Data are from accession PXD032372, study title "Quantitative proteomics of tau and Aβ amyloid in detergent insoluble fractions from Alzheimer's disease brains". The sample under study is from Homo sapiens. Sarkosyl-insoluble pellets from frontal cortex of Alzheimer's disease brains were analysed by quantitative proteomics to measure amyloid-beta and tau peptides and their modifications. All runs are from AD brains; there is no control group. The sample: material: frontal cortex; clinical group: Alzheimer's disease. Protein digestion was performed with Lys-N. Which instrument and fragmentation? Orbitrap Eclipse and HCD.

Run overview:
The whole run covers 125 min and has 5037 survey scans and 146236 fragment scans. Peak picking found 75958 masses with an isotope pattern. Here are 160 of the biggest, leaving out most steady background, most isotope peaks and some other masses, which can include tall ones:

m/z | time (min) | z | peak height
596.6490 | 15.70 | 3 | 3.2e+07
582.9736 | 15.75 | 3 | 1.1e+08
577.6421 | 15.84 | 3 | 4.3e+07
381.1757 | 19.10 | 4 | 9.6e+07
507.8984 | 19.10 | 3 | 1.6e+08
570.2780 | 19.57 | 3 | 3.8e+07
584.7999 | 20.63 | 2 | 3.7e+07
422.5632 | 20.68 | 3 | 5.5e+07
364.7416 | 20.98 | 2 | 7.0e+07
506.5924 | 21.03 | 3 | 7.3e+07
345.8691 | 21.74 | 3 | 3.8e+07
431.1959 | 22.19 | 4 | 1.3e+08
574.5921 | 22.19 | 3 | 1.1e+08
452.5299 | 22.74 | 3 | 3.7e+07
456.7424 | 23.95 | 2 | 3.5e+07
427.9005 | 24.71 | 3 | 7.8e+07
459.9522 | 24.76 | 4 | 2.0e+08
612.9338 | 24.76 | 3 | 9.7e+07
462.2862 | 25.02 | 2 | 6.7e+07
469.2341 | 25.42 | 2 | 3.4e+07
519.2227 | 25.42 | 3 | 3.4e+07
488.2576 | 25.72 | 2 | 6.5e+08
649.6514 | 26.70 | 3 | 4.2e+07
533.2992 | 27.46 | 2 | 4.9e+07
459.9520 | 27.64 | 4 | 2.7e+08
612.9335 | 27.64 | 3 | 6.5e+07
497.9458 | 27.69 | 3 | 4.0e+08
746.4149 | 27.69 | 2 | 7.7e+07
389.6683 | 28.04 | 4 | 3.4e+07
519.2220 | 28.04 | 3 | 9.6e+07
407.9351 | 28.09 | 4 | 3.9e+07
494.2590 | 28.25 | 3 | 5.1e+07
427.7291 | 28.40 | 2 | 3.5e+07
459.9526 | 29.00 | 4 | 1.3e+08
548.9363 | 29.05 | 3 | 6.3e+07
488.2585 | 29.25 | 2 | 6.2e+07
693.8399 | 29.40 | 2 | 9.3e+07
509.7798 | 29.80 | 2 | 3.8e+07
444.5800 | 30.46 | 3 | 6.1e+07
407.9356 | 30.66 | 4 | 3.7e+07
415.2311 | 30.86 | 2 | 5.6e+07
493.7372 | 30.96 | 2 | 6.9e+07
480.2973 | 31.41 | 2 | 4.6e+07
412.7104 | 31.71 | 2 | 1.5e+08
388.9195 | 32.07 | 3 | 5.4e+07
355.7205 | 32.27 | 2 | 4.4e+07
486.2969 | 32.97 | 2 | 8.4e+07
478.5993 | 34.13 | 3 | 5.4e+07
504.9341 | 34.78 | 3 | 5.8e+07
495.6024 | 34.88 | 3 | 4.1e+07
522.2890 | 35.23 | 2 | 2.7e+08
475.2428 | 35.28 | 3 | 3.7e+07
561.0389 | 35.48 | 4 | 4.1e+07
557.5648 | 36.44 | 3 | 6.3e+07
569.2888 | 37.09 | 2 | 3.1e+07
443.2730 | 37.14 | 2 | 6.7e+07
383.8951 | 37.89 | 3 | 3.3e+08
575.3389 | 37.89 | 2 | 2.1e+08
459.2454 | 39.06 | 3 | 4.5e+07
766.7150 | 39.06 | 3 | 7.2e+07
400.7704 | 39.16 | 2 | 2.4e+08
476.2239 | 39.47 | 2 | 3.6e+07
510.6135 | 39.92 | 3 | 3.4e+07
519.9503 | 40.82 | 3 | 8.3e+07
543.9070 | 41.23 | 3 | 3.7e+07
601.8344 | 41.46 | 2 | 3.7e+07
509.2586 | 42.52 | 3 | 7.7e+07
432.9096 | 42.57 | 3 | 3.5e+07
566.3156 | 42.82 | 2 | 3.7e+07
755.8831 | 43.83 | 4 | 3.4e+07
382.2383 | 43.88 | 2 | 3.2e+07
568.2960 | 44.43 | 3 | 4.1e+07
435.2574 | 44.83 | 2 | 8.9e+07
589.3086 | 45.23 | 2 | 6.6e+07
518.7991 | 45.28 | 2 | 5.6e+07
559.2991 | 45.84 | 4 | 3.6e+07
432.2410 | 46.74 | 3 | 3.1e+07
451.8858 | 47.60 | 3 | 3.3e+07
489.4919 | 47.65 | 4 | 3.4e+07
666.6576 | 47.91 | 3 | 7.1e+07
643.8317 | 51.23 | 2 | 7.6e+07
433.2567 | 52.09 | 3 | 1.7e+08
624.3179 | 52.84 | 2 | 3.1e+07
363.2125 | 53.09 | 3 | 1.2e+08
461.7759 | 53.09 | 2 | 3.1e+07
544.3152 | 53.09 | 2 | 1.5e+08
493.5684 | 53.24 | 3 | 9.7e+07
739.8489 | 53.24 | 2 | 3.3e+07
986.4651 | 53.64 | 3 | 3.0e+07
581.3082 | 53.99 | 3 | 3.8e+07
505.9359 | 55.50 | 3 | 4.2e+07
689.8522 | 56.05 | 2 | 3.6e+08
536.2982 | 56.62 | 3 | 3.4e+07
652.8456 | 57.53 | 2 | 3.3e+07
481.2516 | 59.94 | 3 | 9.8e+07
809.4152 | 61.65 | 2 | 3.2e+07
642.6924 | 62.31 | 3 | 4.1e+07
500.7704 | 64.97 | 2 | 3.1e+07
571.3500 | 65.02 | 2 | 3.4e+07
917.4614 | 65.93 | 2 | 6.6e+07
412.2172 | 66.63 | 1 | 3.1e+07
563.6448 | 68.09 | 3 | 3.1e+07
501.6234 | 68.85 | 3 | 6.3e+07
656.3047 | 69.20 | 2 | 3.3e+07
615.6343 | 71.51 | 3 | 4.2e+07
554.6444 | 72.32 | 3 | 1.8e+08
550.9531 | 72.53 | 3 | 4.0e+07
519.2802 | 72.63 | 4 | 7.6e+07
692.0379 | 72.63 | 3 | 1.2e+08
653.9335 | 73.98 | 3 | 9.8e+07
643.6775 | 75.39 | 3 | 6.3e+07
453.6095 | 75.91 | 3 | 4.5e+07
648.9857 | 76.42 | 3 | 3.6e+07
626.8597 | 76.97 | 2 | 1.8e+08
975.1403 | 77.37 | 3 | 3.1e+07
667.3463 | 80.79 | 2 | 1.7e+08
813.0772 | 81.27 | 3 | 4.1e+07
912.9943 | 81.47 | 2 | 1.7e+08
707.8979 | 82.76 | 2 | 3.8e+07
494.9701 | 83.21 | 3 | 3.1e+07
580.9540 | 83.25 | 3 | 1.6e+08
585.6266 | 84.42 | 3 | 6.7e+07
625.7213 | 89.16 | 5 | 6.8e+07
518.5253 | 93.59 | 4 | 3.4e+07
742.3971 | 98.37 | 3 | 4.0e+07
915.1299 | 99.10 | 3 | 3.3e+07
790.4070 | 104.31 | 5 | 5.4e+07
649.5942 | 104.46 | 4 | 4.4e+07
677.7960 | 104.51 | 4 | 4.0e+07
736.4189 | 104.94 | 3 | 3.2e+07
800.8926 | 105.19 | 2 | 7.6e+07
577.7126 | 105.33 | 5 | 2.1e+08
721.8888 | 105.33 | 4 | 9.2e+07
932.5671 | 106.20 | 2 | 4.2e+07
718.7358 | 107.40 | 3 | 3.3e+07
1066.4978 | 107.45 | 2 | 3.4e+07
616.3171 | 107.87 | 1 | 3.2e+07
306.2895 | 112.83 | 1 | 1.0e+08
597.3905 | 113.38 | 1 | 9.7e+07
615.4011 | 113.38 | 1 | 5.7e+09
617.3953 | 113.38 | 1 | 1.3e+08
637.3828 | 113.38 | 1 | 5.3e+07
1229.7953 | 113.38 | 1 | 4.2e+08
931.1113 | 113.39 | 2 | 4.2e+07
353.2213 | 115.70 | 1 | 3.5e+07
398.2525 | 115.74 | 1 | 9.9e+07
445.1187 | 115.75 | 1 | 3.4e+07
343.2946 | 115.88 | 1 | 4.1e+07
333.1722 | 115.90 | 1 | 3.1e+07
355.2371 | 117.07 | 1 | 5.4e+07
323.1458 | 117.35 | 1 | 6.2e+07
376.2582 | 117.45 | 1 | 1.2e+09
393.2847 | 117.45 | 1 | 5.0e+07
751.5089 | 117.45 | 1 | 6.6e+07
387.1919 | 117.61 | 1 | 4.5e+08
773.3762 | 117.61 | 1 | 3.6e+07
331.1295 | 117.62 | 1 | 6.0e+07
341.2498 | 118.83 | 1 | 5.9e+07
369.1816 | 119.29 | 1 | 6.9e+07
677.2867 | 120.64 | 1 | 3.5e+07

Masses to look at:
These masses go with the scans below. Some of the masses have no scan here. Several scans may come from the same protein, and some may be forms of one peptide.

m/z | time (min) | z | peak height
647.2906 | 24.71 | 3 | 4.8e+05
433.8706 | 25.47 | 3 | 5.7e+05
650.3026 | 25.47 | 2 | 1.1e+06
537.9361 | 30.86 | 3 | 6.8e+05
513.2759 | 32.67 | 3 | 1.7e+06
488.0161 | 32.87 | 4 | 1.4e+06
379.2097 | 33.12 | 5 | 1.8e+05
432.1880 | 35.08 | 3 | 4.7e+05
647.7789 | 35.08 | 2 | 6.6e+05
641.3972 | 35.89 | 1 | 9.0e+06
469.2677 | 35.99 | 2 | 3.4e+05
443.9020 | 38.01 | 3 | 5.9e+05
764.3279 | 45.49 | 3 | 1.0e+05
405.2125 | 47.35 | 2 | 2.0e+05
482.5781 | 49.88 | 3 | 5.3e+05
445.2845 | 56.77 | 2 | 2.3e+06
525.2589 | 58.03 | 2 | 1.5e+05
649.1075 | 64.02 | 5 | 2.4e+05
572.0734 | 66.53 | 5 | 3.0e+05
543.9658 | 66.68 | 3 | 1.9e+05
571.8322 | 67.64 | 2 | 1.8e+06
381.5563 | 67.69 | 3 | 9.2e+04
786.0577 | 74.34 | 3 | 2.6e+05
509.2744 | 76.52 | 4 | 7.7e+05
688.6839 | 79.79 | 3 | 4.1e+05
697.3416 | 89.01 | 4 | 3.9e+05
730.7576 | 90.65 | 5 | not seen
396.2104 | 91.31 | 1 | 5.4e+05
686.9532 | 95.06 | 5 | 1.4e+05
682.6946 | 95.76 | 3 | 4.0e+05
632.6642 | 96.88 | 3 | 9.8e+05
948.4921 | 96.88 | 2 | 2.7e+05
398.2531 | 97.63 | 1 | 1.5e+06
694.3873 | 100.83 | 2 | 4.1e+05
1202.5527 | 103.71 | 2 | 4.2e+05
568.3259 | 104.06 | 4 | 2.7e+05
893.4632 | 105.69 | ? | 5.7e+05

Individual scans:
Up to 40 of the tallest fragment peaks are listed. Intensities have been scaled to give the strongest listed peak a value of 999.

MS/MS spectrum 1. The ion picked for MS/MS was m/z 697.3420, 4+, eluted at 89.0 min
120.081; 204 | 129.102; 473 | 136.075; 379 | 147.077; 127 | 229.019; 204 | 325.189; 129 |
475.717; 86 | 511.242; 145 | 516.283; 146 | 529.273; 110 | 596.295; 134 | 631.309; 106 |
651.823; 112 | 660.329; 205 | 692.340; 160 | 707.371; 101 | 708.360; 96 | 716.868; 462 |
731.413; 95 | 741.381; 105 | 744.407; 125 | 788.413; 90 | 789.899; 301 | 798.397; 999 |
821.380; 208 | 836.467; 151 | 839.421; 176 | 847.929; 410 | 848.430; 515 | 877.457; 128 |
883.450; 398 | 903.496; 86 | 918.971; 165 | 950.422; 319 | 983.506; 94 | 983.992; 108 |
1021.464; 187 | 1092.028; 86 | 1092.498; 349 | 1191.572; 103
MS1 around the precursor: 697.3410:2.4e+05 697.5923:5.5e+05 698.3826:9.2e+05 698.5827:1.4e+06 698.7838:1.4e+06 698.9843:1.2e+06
Likeliest peptide: KGQNTYEEAAVYIQRQFEDLNRN 99%
Peak assignments: imm. F = 120.081, imm. Y = 136.075, b8^2 = 475.717, b9^2 = 511.242, y4 = 516.283, b5 = 529.273, b11^2 = 596.295, y5 = 631.309, y10-NH3^2 = 651.823, y10^2 = 660.329, b6 = 692.340, y11-NH3^2 = 708.360, y11^2 = 716.868, y12-NH3^2 = 789.899, b14^2 = 798.397, b7 = 821.380, y13-NH3^2 = 839.421, y13^2 = 847.929, y13^2 isotope = 848.430, y14^2 = 883.450, y15^2 = 918.971, b8 = 950.422, y16^2 = 983.506, b9 = 1021.464, b10 = 1092.498, b11 = 1191.572

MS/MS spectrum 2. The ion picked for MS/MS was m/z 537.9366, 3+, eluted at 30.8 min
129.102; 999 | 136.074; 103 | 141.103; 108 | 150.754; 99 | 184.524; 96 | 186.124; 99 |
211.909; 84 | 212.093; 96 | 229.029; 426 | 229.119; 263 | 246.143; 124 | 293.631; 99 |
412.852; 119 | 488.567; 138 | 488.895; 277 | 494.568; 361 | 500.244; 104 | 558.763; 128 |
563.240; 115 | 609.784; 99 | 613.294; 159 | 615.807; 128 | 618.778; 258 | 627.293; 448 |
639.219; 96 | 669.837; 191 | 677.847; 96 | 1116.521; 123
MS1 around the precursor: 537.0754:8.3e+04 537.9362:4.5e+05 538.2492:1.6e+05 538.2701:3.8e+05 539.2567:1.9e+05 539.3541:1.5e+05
Likeliest peptide: KEGVKTENN(deam)DHINL 45%; or KEGVKTEN(deam)NDHINL 40%
Localization is not certain.
Peak assignments for the leading candidate: y2-NH3 = 229.119, y2 = 246.143, b10^2 = 558.763, b11-NH3^2 = 618.778, b11^2 = 627.293, b10 = 1116.521

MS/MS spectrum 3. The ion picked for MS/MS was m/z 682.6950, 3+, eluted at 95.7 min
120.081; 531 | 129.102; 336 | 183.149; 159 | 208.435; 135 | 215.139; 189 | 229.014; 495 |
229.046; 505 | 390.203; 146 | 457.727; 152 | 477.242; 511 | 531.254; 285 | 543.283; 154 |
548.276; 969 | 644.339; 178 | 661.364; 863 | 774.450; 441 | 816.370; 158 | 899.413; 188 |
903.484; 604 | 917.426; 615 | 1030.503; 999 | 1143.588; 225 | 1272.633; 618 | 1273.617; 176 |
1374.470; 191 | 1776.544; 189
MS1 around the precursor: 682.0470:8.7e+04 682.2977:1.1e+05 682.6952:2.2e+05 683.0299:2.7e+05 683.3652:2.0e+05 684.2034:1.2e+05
Likeliest peptide: KGLGTDEDTLIEILASRTN 99%
Peak assignments: int TL = 215.139, y3 = 390.203, y4 = 477.242, y5-NH3 = 531.254, y5 = 548.276, y6-NH3 = 644.339, y6 = 661.364, y7 = 774.450, b8 = 816.370, b9-H2O = 899.413, y8 = 903.484, b9 = 917.426, b10 = 1030.503, b11 = 1143.588, b12 = 1272.633

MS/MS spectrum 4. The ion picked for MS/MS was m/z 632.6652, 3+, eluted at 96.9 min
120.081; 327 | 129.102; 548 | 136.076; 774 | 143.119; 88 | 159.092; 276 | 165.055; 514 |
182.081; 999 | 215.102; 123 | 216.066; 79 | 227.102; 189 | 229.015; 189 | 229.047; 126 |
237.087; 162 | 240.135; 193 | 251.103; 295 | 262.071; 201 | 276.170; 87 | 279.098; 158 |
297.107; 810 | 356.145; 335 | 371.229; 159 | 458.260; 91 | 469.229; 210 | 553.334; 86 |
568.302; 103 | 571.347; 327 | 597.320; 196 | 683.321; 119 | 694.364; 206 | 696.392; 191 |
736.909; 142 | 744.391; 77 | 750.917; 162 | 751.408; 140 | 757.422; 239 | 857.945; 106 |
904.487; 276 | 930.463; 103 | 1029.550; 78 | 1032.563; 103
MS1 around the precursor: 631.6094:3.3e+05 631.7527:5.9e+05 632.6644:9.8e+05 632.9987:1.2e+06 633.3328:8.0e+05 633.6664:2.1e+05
Likeliest peptide: KEISLWFKPEELVDY 99%
Peak assignments: imm. F = 120.081, imm. Y = 136.076, imm. W = 159.092, y1 = 182.081, int VD = 215.102, int PE = 227.102, b2-H2O = 240.135, int FK = 276.170, y2-H2O = 279.098, y2 = 297.107, int PEE = 356.145, b3 = 371.229, b4 = 458.260, int PEEL = 469.229, b5-H2O = 553.334, b5 = 571.347, int PEELVD = 683.321, b11^2 = 694.364, b12^2 = 750.917, b6 = 757.422, b14^2 = 857.945, b7 = 904.487

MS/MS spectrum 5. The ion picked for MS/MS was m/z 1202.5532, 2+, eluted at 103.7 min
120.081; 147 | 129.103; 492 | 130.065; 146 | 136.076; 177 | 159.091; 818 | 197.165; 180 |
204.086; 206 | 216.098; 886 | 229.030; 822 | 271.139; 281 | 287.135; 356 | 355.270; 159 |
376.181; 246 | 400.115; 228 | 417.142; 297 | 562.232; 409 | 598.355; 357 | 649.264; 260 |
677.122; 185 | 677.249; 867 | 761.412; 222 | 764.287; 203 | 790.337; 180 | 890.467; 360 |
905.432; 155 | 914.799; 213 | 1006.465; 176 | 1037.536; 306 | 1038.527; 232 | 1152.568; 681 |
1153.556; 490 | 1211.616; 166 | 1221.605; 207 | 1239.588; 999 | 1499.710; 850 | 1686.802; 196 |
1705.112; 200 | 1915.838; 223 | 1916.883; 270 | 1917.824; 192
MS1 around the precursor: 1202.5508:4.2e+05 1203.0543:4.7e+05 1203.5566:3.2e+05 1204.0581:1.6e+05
Likeliest peptide: KILAGDYEFDSPYWDDISQAA 99%
Peak assignments: imm. F = 120.081, imm. Y = 136.076, imm. W = 159.091, int SQ = 216.098, y3-H2O = 271.139, int SQA = 287.135, b3 = 355.270, y4 = 376.181, int WDD = 417.142, int PYWD = 562.232, b6 = 598.355, b7 = 761.412, int PYWDDI = 790.337, b8 = 890.467, b17-NH3^2 = 1006.465, b9 = 1037.536, b10 = 1152.568, b11 = 1239.588, b13 = 1499.710, b16 = 1915.838

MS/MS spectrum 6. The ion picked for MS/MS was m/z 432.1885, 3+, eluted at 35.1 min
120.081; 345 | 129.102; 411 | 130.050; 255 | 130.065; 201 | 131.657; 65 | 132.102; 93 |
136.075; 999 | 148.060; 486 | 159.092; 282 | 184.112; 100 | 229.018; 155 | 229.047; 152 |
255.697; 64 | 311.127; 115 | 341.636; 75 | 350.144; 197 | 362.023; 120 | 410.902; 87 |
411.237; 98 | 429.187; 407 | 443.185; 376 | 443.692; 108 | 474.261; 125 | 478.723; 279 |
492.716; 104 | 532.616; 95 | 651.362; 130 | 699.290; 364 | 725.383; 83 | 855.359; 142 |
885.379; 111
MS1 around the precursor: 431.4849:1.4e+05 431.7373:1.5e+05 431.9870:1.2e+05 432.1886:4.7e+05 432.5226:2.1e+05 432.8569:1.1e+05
Likeliest peptide: KSC(cam)AHDWVYE 90%
Peak assignments: y1-H2O = 130.050, imm. Y = 136.075, y1 = 148.060, imm. W = 159.092, y2 = 311.127, b6-NH3^2 = 341.636, b6^2 = 350.144, b4-H2O = 429.187, b7^2 = 443.185, b8^2 = 492.716, b6 = 699.290, b7 = 885.379

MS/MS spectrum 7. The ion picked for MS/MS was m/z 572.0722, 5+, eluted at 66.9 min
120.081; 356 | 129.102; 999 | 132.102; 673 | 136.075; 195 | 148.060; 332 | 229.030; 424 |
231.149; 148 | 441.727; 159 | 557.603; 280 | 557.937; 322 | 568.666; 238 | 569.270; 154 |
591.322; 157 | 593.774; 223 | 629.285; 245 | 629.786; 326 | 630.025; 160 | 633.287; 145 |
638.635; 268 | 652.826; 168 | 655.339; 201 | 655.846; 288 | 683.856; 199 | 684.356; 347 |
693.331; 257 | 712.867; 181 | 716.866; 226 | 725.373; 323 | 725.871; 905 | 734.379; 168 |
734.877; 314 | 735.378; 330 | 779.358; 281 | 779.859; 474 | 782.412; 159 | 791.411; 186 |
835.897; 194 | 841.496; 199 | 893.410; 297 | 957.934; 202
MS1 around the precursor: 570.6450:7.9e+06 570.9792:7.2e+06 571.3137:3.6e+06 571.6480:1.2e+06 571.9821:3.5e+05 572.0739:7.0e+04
Likeliest peptide: KIVHAFDMEDLGDKAVYC(cam)RC(cam)WRS 90%
Peak assignments: imm. F = 120.081, imm. Y = 136.075, b4-NH3^2 = 231.149, b15^3 = 557.603, b15^3 isotope = 557.937, prec-NH3^5 = 568.666, b10^2 = 593.774, y9^2 = 629.285, y9^2 isotope = 629.786, y10^2 = 693.331, y12^2 = 779.358, y12^2 isotope = 779.859, y13^2 = 835.897, y14^2 = 893.410, y15^2 = 957.934

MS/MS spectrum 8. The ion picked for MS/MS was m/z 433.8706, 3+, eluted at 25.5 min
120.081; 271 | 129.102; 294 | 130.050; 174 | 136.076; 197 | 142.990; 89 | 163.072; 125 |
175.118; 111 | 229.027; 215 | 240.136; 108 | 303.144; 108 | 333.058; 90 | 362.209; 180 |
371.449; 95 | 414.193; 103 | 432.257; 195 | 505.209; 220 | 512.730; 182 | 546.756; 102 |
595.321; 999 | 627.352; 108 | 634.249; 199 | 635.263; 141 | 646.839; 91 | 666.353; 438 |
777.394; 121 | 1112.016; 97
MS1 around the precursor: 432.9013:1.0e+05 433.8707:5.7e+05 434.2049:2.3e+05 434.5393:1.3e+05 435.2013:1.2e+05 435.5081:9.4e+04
Likeliest peptide: KESC(cam)EAYRLSG 99%
Peak assignments: imm. Y = 136.076, y2 = 163.072, b2-H2O = 240.136, y4 = 432.257, b4 = 505.209, b8^2 = 512.730, y5 = 595.321, b5 = 634.249, y6 = 666.353, y7-H2O = 777.394

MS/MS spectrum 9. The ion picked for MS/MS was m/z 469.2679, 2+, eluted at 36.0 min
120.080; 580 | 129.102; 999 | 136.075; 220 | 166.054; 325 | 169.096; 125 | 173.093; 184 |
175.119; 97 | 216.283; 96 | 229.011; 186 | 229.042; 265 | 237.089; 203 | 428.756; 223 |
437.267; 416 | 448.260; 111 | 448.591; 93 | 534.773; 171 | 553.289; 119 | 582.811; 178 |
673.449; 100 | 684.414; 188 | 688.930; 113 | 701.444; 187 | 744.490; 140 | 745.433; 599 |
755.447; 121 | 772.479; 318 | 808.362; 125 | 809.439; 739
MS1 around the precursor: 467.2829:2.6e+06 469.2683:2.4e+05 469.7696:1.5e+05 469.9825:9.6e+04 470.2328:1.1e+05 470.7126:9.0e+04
Likeliest peptide: KGFRLVAM(ox) 90%
Peak assignments: imm. F = 120.080, y1 = 166.054, b2-NH3 = 169.096, y2-CH4SO = 173.093, y2 = 237.089, prec-CH4SO^2 = 437.267, a6 = 673.449, b6-NH3 = 684.414, b6 = 701.444, a7 = 744.490, y7-CH4SO = 745.433, b7-NH3 = 755.447, b7 = 772.479, y7 = 809.439

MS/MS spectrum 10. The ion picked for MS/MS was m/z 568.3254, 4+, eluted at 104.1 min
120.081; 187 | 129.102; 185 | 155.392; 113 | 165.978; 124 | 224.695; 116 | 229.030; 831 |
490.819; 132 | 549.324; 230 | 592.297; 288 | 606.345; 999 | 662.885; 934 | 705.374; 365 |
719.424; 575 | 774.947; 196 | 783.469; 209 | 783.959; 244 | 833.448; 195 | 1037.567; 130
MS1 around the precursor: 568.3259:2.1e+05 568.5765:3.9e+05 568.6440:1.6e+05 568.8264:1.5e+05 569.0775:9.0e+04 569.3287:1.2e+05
Likeliest peptide: KVC(cam)FGIQLLNAVSRVERALP 90%
Peak assignments: imm. F = 120.081, y10^2 = 549.324, b5 = 592.297, y11^2 = 606.345, y12^2 = 662.885, b6 = 705.374, y13^2 = 719.424, y14-NH3^2 = 774.947, y14^2 = 783.469, b7 = 833.448

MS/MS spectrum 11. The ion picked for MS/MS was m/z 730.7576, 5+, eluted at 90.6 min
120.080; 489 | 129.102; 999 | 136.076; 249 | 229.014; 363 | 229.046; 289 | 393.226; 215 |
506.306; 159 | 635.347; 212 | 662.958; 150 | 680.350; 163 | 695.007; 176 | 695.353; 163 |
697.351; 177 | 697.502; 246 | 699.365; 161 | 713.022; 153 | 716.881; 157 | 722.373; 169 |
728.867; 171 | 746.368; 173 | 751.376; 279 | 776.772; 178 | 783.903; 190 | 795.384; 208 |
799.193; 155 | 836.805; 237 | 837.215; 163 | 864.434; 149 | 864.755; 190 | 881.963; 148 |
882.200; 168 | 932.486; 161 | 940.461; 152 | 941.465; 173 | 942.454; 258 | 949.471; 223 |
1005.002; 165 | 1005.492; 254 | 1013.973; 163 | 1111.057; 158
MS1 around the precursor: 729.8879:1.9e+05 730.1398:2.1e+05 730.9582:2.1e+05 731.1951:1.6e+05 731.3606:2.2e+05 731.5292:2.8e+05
Likeliest peptide: KNYNQPSEVTDRYDLGQVIKTEEFC(cam)EIFRA 60%
Peak assignments: imm. F = 120.080, imm. Y = 136.076, y3 = 393.226, y4 = 506.306, y5 = 635.347, y6 = 795.384, y7 = 942.454, b19^2 = 1111.057

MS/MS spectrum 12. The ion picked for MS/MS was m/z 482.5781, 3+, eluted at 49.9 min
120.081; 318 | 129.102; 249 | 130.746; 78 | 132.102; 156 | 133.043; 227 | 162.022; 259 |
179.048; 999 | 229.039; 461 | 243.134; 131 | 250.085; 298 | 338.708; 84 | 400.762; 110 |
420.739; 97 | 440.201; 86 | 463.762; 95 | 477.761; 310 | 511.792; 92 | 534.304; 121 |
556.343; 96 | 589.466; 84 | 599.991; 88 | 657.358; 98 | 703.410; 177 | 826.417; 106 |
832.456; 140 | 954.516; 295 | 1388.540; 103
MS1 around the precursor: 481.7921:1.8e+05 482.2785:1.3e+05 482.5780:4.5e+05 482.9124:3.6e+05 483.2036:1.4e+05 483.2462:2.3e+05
Likeliest peptide: KIIHSGGFNLEAC(cam) 90%
Peak assignments: imm. F = 120.081, imm. C(cam) = 133.043, y1 = 179.048, int LE = 243.134, y2 = 250.085, b8^2 = 420.739, b9^2 = 477.761, b10^2 = 534.304, b9 = 954.516

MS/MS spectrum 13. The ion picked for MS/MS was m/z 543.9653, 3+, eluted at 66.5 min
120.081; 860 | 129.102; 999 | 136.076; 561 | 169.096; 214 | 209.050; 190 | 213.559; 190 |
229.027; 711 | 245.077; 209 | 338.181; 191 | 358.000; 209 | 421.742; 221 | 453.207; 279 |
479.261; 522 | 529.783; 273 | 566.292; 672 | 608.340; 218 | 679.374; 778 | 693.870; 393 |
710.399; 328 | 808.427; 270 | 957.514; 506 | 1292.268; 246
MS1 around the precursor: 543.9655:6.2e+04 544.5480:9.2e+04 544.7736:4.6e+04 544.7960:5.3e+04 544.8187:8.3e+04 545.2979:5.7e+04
Likeliest peptide: KKTSYLTELIDRY 99%
Peak assignments: b2^2 = 129.102, imm. Y = 136.076, y2 = 338.181, y3 = 453.207, y4 = 566.292, b5 = 608.340, y5 = 679.374, y6 = 808.427

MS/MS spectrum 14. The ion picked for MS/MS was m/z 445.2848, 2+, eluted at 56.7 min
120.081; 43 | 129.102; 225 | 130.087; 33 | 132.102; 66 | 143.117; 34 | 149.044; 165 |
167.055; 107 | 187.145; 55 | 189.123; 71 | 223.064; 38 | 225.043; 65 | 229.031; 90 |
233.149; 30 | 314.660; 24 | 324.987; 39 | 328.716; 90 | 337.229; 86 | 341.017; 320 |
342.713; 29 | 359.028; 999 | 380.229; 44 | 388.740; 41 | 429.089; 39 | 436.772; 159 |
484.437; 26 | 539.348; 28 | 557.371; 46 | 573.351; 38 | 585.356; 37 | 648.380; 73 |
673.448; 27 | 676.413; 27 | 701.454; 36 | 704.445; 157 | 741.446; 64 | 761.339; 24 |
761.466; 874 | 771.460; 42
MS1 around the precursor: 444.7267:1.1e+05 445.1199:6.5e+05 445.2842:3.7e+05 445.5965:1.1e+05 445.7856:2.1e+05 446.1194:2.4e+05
Likeliest peptide: KGFRLVGL 95%
Peak assignments: imm. F = 120.081, y1 = 132.102, y2 = 189.123, b6-NH3^2 = 342.713, prec-NH3^2 = 436.772, y5 = 557.371, b5-NH3 = 585.356, y6 = 704.445, b7-NH3 = 741.446, y7 = 761.466

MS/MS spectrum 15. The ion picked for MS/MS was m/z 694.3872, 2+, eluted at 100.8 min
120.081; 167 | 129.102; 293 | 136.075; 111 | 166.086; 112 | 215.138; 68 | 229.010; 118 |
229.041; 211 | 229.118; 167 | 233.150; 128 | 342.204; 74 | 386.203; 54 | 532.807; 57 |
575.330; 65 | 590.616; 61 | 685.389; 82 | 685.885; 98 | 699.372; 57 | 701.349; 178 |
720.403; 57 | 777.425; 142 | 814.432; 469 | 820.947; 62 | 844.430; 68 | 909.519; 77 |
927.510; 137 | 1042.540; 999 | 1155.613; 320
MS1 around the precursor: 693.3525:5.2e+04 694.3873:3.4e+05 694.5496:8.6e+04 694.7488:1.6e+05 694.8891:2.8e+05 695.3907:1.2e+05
Likeliest peptide: KGVDEATIIDILT 90%
Peak assignments: y2-H2O = 215.138, int ID = 229.118, y2 = 233.150, int IID = 342.204, prec-H2O^2 = 685.389, prec-NH3^2 = 685.885, b7 = 701.349, b8 = 814.432, b9-H2O = 909.519, b9 = 927.510, b10 = 1042.540, b11 = 1155.613

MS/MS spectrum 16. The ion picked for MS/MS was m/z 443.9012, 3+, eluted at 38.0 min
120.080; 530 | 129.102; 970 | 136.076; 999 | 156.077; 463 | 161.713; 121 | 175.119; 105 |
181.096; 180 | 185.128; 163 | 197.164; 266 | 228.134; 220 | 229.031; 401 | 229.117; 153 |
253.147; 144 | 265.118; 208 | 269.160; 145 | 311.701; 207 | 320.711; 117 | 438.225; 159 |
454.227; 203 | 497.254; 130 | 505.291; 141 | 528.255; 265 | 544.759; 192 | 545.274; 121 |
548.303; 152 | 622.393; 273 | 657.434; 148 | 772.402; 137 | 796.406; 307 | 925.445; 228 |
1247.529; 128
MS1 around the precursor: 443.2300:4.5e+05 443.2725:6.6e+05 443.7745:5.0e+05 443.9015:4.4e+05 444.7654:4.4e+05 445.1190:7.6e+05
Likeliest peptide: KIYEGAYHVLH 99%
Peak assignments: imm. Y = 136.076, y1 = 156.077, y4^2 = 253.147, y2 = 269.160, prec-NH3^3 = 438.225, y8-H2O^2 = 454.227, y4 = 505.291, y9^2 = 544.759, y7 = 796.406, y8 = 925.445

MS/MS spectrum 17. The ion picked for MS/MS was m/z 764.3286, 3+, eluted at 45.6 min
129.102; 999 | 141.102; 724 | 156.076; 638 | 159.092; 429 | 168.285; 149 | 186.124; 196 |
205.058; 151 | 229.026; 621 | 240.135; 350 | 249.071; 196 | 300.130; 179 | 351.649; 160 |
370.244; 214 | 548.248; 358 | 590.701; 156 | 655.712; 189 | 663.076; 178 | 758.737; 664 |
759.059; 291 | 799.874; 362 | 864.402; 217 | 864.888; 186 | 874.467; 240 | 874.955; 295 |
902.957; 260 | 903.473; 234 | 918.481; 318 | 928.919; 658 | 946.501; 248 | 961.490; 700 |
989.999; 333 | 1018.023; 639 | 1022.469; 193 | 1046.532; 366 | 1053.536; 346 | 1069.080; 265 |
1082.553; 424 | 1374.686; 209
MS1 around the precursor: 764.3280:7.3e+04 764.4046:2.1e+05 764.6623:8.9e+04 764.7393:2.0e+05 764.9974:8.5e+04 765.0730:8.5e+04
Likeliest peptide: KGAAAEIREQGDGAEDEEWDD 90%
Peak assignments: imm. W = 159.092, b2 = 186.124, b3-NH3 = 240.135, y2 = 249.071, b16^2 = 799.874, b17^2 = 864.402, b18^2 = 928.919

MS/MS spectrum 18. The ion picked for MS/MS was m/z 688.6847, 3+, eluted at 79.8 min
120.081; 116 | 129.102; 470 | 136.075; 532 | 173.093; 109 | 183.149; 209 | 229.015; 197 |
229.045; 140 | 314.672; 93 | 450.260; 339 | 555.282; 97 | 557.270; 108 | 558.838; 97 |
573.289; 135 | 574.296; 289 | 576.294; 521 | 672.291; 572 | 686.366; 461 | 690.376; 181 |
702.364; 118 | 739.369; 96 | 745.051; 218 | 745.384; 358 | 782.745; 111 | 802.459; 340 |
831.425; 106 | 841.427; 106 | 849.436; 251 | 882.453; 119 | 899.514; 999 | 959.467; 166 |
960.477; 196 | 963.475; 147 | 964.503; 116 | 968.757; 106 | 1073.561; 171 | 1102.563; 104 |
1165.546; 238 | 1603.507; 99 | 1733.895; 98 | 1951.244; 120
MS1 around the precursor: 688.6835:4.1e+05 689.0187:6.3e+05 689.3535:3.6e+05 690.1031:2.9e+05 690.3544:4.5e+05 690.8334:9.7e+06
Likeliest peptide: KTEVDIYNSDPLIC(cam)RAGL 90%
Peak assignments: imm. Y = 136.075, y8^2 = 450.260, b5-H2O = 555.282, b5 = 573.289, y5 = 576.294, b6 = 686.366, y7 = 802.459, b7-H2O = 831.425, b7 = 849.436, y8 = 899.514, y17-H2O^2 = 959.467, b8 = 963.475, b10 = 1165.546

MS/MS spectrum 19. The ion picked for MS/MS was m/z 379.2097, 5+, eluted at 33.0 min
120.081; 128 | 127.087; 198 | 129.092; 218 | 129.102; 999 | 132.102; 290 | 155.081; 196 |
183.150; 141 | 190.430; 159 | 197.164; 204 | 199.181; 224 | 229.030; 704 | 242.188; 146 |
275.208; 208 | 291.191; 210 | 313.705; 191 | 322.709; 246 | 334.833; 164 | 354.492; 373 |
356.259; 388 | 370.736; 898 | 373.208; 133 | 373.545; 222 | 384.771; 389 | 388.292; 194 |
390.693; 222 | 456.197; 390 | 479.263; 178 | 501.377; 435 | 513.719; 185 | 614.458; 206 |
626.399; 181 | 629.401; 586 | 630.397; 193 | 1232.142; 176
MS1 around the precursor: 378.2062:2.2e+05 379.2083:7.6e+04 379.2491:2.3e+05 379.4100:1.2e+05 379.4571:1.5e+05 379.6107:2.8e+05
Likeliest peptide: KHNEETGDNVGPLIIKK 90%
Peak assignments: y1-H2O = 129.102, y2 = 275.208, y6^2 = 356.259, y7^2 = 384.771, y3 = 388.292, b8^2 = 456.197, y4 = 501.377, y5 = 614.458

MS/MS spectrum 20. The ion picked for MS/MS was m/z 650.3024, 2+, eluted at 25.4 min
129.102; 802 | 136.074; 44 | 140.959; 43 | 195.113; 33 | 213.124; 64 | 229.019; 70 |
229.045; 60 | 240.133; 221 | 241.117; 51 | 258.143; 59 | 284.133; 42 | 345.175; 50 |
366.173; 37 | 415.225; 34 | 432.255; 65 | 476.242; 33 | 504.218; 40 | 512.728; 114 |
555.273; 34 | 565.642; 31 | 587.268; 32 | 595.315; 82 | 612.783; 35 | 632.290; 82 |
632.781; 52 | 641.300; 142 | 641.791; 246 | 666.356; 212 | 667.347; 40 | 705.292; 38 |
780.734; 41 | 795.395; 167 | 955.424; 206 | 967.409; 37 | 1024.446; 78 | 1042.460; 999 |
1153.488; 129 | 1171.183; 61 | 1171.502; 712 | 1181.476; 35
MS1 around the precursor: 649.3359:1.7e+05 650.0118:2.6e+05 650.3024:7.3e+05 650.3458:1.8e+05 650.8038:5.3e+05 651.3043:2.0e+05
Same neutral mass as scan 8, at another charge and at about the same time. The peaks in common include scan 8's b8^2, y4, y5 and y6.
Likeliest peptide: KESC(cam)EAYRLSG 99%
Peak assignments: imm. Y = 136.074, b2-H2O = 240.133, b2-NH3 = 241.117, b2 = 258.143, b3 = 345.175, y4-NH3 = 415.225, y4 = 432.255, b8-NH3^2 = 504.218, b8^2 = 512.728, y5 = 595.315, b10^2 = 612.783, prec-H2O^2 = 641.300, prec-NH3^2 = 641.791, y6 = 666.356, b6 = 705.292, y7 = 795.395, y8 = 955.424, b8 = 1024.446, y9 = 1042.460, y10-H2O = 1153.488, y10 = 1171.502

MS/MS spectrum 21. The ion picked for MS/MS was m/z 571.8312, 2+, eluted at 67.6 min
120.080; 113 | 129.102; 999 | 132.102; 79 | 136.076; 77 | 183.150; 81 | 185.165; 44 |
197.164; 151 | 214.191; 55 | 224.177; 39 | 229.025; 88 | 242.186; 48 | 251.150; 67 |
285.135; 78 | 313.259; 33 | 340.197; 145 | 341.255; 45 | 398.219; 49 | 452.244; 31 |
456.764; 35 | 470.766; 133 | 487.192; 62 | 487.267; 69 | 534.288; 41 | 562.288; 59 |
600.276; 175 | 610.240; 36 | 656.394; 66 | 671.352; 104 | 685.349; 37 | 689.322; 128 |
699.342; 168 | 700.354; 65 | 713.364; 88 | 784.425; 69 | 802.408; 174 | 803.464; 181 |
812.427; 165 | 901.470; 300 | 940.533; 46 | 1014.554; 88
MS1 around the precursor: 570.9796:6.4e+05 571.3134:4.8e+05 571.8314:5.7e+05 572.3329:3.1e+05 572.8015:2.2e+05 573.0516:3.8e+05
Likeliest peptide: KIVISDFHLA 99%
Peak assignments: imm. F = 120.080, a2 = 214.191, b2-H2O = 224.177, b2 = 242.186, a3 = 313.259, y3 = 340.197, b3 = 341.255, int FHL = 398.219, b8^2 = 470.766, int SDFH = 487.192, y4 = 487.267, b6 = 656.394, y6 = 689.322, y7 = 802.408, b7 = 803.464, y8 = 901.470, b8 = 940.533, y9 = 1014.554

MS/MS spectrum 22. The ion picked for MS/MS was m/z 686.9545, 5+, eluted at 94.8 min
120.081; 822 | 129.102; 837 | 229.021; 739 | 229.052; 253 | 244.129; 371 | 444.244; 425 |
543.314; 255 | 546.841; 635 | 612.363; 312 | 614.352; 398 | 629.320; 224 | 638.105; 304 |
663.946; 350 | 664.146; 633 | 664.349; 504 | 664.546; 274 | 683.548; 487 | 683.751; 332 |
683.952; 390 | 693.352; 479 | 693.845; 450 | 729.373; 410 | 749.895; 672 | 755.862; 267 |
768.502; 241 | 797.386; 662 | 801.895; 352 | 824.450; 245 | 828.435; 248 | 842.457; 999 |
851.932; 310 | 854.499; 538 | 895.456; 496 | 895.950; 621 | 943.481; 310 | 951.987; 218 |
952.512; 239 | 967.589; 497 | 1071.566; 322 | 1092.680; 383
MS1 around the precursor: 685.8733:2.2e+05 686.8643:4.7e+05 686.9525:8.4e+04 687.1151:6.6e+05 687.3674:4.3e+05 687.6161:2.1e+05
Likeliest peptide: no confident match

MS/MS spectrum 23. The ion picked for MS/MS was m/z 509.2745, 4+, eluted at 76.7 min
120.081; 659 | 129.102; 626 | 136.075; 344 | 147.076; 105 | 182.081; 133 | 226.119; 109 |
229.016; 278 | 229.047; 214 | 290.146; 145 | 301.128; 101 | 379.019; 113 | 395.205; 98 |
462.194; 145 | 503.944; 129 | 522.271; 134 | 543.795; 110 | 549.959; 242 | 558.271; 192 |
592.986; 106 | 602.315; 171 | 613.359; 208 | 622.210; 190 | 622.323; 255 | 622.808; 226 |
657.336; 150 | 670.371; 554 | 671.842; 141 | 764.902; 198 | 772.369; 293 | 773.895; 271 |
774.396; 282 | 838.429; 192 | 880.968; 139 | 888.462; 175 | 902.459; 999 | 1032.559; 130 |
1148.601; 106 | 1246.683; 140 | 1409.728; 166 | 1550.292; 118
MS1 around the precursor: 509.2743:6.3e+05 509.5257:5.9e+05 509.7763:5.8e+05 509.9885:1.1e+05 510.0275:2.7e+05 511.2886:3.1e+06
Likeliest peptide: KEHYVDLKDRPFFAGLV 99%
Peak assignments: imm. F = 120.081, imm. Y = 136.075, b3 = 395.205, b4 = 558.271, y15^3 = 592.986, b5 = 657.336, b12^2 = 764.902, b6 = 772.369, b13^2 = 838.429, b15^2 = 902.459

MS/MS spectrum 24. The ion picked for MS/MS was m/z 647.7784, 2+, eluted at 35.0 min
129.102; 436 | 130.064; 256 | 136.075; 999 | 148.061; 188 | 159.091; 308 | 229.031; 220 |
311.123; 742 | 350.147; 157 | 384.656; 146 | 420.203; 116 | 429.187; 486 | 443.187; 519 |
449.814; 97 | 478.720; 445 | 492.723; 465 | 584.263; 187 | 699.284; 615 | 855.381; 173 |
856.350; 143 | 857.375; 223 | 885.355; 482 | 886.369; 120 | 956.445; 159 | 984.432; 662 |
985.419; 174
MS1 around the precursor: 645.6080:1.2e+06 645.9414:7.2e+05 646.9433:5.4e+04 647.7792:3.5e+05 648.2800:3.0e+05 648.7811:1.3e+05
The same neutral mass as scan 6, at another charge and at about the same time. The peaks in common include scan 6's b6, b6^2, b7^2, b8^2, y1 and y2.
Likeliest peptide: KSC(cam)AHDWVYE 99%
Peak assignments: imm. Y = 136.075, y1 = 148.061, imm. W = 159.091, y2 = 311.123, b6^2 = 350.147, b4-H2O = 429.187, b7^2 = 443.187, b8^2 = 492.723, b5 = 584.263, b6 = 699.284, a7 = 857.375, b7 = 885.355, a8 = 956.445, b8 = 984.432

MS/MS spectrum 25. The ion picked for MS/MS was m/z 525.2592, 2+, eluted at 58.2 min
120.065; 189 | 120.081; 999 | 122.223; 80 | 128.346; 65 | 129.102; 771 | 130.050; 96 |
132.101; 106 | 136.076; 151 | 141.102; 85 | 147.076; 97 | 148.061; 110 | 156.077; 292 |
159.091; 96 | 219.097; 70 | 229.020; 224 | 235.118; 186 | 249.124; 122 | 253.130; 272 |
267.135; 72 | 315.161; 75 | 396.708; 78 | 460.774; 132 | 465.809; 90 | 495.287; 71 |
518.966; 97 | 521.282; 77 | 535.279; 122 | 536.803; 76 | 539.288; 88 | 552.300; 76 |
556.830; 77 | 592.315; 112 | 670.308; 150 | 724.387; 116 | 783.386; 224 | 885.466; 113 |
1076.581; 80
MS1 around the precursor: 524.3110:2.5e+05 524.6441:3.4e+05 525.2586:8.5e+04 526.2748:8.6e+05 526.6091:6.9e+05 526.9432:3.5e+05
Likeliest peptide: KADPEELFT 90%
Peak assignments: y1 = 120.065, imm. F = 120.081, y2-H2O = 249.124, y2 = 267.135, b3 = 315.161, b6 = 670.308, b7 = 783.386

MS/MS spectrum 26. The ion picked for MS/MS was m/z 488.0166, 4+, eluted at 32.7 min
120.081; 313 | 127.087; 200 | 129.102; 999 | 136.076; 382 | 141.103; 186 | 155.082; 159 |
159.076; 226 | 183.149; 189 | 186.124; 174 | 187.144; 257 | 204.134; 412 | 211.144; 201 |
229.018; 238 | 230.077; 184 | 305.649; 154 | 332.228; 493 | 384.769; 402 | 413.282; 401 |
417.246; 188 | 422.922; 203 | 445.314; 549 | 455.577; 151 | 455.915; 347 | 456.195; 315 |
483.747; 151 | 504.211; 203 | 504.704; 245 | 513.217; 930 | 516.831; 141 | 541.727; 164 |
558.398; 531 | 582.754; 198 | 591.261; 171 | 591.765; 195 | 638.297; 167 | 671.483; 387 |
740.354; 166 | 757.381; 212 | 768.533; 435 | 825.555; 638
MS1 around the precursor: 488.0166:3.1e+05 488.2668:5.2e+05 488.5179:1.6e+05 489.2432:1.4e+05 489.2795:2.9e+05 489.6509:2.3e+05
Relative to scan 19, this peptide measures about 57.03 Da heavier. Shared peaks include that scan's b8^2. Moved by the same mass, divided by the ion's charge: scan 19's y2 to 332.228, y3 to 445.314, y4 to 558.398, y5 to 671.483, y6^2 to 384.769.
Likeliest peptide: KHNEETGDNVGPLIIKK(cam) 75%
Peak assignments: int GP-CO = 127.087, int GP = 155.082, int TG = 159.076, int PL-CO = 183.149, y1-H2O = 186.124, y1 = 204.134, int PL = 211.144, int DN = 230.077, y2 = 332.228, y6^2 = 384.769, y7^2 = 413.282, y3 = 445.314, b8^2 = 456.195, b9-H2O^2 = 504.211, b9-NH3^2 = 504.704, b9^2 = 513.217, y4 = 558.398, b11-NH3^2 = 582.754, b11^2 = 591.261, b11^2 isotope = 591.765, y5 = 671.483, y6 = 768.533, y7 = 825.555

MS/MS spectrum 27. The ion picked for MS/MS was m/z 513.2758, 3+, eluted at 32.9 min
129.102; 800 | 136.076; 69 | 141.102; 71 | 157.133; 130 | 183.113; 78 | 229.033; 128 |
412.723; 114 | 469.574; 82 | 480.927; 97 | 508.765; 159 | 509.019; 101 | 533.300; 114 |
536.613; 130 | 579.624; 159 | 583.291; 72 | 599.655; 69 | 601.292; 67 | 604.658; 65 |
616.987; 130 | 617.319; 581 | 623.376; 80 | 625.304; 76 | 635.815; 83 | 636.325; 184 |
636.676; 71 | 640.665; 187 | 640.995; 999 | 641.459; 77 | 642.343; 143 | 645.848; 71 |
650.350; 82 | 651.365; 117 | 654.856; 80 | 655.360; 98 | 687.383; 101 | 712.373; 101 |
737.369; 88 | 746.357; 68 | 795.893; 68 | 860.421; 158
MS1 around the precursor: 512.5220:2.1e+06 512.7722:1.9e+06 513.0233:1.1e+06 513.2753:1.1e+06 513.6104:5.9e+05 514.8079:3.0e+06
Likeliest peptide: KAM(ox)INLHIQKDNP 90%
Peak assignments: b2-NH3 = 183.113, b7^2 = 412.723, b9^2 = 533.300, y5 = 601.292, b11-H2O^2 = 645.848, b11^2 = 654.856, b11^2 isotope = 655.360, b6 = 687.383

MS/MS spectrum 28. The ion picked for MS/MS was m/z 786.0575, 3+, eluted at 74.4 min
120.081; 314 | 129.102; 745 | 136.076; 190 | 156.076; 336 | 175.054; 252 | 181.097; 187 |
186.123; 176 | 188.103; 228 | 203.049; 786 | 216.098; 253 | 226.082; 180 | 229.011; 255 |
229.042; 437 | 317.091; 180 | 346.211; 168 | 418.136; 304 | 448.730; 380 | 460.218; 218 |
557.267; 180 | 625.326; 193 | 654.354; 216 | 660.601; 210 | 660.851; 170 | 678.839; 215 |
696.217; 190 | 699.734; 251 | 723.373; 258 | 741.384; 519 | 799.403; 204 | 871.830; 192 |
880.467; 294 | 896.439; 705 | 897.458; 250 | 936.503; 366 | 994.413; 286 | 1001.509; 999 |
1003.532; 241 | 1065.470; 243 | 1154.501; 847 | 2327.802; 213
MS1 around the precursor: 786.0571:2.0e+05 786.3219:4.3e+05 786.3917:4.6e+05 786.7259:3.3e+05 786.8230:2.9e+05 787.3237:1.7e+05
Likeliest peptide: KGGPGSAVSPYPTFNPSSDVAALH 90%
Peak assignments: imm. F = 120.081, imm. Y = 136.076, y1 = 156.076, b2 = 186.123, int GSA = 216.098, y9^2 = 448.730, int PTFN = 460.218, int PTFNP = 557.267, y6 = 625.326, b8 = 654.354, b9-H2O = 723.373, b9 = 741.384, y8 = 799.403, y9 = 896.439, b11 = 1001.509

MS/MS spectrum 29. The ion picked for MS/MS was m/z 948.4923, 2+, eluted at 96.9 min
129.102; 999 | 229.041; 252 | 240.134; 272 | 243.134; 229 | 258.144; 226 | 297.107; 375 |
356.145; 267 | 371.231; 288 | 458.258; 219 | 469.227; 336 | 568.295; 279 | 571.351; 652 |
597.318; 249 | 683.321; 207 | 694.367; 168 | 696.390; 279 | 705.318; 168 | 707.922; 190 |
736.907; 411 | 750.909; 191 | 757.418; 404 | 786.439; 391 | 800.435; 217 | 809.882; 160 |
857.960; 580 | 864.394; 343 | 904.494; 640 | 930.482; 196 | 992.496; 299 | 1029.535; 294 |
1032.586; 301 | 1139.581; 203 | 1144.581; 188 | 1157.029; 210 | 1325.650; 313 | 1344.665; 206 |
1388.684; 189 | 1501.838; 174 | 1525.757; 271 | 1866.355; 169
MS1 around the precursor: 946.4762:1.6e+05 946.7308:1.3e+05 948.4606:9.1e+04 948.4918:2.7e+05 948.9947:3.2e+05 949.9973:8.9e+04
The same neutral mass as scan 4, in a different charge state and at about the same time. Shared peaks include scan 4's b4, b5, b6, b7, b11^2, b12^2, b14^2 and y2.
Likeliest peptide: KEISLWFKPEELVDY 99%
Peak assignments: b2-H2O = 240.134, int EI = 243.134, b2 = 258.144, y2 = 297.107, int PEE = 356.145, b3 = 371.231, b4 = 458.258, int PEEL = 469.227, int PEELV = 568.295, b5 = 571.351, int PEELVD = 683.321, b11^2 = 694.367, b12^2 = 750.909, b6 = 757.418, b13^2 = 800.435, b14^2 = 857.960, y7 = 864.394, b7 = 904.494, y8 = 992.496, b8 = 1032.586, y9 = 1139.581, y10 = 1325.650, y12 = 1525.757

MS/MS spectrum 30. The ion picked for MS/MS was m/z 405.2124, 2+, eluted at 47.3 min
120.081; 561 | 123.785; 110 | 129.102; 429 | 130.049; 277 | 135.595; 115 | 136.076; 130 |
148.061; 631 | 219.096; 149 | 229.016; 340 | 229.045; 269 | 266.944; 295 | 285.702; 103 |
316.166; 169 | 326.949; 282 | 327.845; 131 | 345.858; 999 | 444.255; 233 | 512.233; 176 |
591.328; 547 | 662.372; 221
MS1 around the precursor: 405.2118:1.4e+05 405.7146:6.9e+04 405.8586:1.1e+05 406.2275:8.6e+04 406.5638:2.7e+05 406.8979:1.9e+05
Likeliest peptide: KPAFFAE 75%
Peak assignments: imm. F = 120.081, y1-H2O = 130.049, y1 = 148.061, y2 = 219.096, int PAF = 316.166, b4 = 444.255, b5 = 591.328, b6 = 662.372

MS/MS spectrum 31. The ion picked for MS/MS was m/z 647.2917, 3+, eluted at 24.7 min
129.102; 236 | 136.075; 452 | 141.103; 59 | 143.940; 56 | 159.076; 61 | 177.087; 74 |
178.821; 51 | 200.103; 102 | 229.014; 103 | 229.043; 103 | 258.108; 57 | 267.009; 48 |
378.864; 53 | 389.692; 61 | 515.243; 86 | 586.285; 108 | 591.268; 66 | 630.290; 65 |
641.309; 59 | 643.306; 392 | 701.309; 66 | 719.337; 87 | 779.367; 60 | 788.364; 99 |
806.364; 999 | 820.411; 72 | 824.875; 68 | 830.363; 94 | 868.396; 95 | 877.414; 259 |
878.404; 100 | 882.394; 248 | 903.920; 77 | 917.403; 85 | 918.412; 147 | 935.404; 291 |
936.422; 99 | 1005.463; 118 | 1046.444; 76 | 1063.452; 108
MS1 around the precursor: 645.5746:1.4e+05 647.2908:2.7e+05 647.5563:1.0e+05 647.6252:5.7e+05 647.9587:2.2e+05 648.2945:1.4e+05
Likeliest peptide: KGEEAAGYAQESQREEAS 99%
Peak assignments: imm. Y = 136.075, y2-H2O = 159.076, y2 = 177.087, int AQ = 200.103, int QE = 258.108, b5 = 515.243, b6 = 586.285, y5 = 591.268, b7 = 643.306, y6-H2O = 701.309, y6 = 719.337, b8-H2O = 788.364, b8 = 806.364, b9 = 877.414, b16^2 = 882.394, y8-H2O = 917.403, y8 = 935.404, b10 = 1005.463, y9-NH3 = 1046.444, y9 = 1063.452

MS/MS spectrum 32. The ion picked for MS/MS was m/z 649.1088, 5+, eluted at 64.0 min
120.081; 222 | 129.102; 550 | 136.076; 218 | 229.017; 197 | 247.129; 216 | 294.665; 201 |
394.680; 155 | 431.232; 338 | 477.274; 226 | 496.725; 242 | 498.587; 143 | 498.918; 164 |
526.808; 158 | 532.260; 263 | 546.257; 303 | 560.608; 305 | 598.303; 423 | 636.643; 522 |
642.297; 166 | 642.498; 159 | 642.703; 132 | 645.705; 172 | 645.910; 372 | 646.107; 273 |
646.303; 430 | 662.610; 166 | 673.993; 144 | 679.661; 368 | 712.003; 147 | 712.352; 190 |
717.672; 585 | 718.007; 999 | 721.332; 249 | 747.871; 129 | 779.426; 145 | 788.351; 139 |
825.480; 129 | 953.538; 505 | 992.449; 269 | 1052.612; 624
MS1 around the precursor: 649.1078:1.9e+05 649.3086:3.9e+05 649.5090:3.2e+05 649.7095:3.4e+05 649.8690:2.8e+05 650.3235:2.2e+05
Likeliest peptide: KGDRSEDFGVNEDLADSDARALYEAGERR 90%
Peak assignments: imm. F = 120.081, imm. Y = 136.076, y5^2 = 294.665, b7^2 = 394.680, y11^3 = 431.232, b9^2 = 496.725, y13^3 = 498.587, y13^3 isotope = 498.918, b10^2 = 546.257, y15^3 = 560.608, y16^3 = 598.303, y17^3 = 636.643, prec-NH3^5 = 645.705, prec-NH3^5 isotope = 645.910, prec-NH3^5 2nd isotope = 646.107, prec-NH3^5 3rd isotope = 646.303, y18^3 = 679.661, y19^3 = 717.672, y19^3 isotope = 718.007, b7 = 788.351, b9 = 992.449

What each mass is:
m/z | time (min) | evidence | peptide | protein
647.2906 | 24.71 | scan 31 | KGEEAAGYAQESQREEAS | CAMKV
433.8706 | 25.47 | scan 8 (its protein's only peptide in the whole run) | KESC(cam)EAYRLSG | CNTNAP1 (rests on one peptide)
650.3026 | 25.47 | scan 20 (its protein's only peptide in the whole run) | KESC(cam)EAYRLSG | CNTNAP1 (rests on one peptide)
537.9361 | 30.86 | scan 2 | KEGVKTENN(deam)DHINL (site uncertain) | SUMO2
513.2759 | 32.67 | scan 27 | KAM(ox)INLHIQKDNP | CISD1
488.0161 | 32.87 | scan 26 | KHNEETGDNVGPLIIKK(cam) (uncertain) | CISD1, if the peptide is right
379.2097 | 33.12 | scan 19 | KHNEETGDNVGPLIIKK | CISD1
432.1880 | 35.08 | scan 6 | KSC(cam)AHDWVYE | NME2 (or a close relative)
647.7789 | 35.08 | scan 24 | KSC(cam)AHDWVYE | NME2 (or a close relative)
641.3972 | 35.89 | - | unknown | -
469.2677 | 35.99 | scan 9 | KGFRLVAM(ox) | NME2 (or a close relative)
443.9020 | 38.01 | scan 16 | KIYEGAYHVLH | MGLL
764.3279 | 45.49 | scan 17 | KGAAAEIREQGDGAEDEEWDD | ARPIN
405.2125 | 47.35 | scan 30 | KPAFFAE (uncertain) | ANXA1, if the peptide is right
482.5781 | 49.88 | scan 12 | KIIHSGGFNLEAC(cam) | GNAZ
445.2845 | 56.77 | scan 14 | KGFRLVGL | NME2 (or a close relative)
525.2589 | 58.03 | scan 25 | KADPEELFT | STK24
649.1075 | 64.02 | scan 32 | KGDRSEDFGVNEDLADSDARALYEAGERR | ANXA1
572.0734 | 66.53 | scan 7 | KIVHAFDMEDLGDKAVYC(cam)RC(cam)WRS | CISD1
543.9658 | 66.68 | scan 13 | KKTSYLTELIDRY | STK24
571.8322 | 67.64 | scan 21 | KIVISDFHLA | CAMKV
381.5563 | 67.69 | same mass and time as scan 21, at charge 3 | KIVISDFHLA | CAMKV
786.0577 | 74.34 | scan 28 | KGGPGSAVSPYPTFNPSSDVAALH | ANXA1
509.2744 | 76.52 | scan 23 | KEHYVDLKDRPFFAGLV | NME2 (or a close relative)
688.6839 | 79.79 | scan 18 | KTEVDIYNSDPLIC(cam)RAGL | MGLL
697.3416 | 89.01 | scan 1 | KGQNTYEEAAVYIQRQFEDLNRN | GNAZ
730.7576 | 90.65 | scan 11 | KNYNQPSEVTDRYDLGQVIKTEEFC(cam)EIFRA (uncertain) | CAMKV, if the peptide is right
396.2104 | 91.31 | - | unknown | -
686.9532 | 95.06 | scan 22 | unknown | -
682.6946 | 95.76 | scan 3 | KGLGTDEDTLIEILASRTN | ANXA1
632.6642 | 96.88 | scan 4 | KEISLWFKPEELVDY | NME2 (or a close relative)
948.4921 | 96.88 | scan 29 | KEISLWFKPEELVDY | NME2 (or a close relative)
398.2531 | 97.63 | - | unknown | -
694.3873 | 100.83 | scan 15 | KGVDEATIIDILT | ANXA1
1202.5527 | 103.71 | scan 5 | KILAGDYEFDSPYWDDISQAA | CAMKV
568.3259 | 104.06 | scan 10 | KVC(cam)FGIQLLNAVSRVERALP | MGLL
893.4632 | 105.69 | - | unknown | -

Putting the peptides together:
- Scans 1 and 12: 2 peptides of Guanine nucleotide-binding protein G(z) subunit alpha (GNAZ, P19086). These scans cover residues 54-66 and 292-314 of its 355 residues.
- Scans 3, 15, 28 and 32: 4 peptides of Annexin A1 (ANXA1, P04083). These scans cover residues 29-52, 58-70, 128-146 and 185-213 of its 346 residues. Scan 30 may belong here too.
- Scans 4, 6, 9, 14, 23, 24 and 29: 5 peptides of Isoform 3 of Nucleoside diphosphate kinase B (NME2, P22392-2). These scans cover residues 31-38, 49-65, 146-153 and 243-267 of its 267 residues. Each could also come from a close relative.
- Scans 5, 21 and 31: 3 peptides of CaM kinase-like vesicle-associated protein (CAMKV, Q8NCB2). These scans cover residues 161-170, 239-259 and 484-501 of its 501 residues. Scan 11 may belong here too.
- Scans 7, 19 and 27: 3 peptides of CDGSH iron-sulfur domain-containing protein 1 (CISD1, Q9NZ45). These scans cover residues 42-77 and 89-105 of its 108 residues. Scan 26 may belong here too.
- Scans 10, 16 and 18: 3 peptides of Monoglyceride lipase (MGLL, Q99685). These scans cover residues 188-225 and 262-272 of its 303 residues.
- Scans 13 and 25: 2 peptides of Serine/threonine-protein kinase 24 (STK24, Q9Y6E0). These scans cover residues 29-37 and 291-303 of its 443 residues.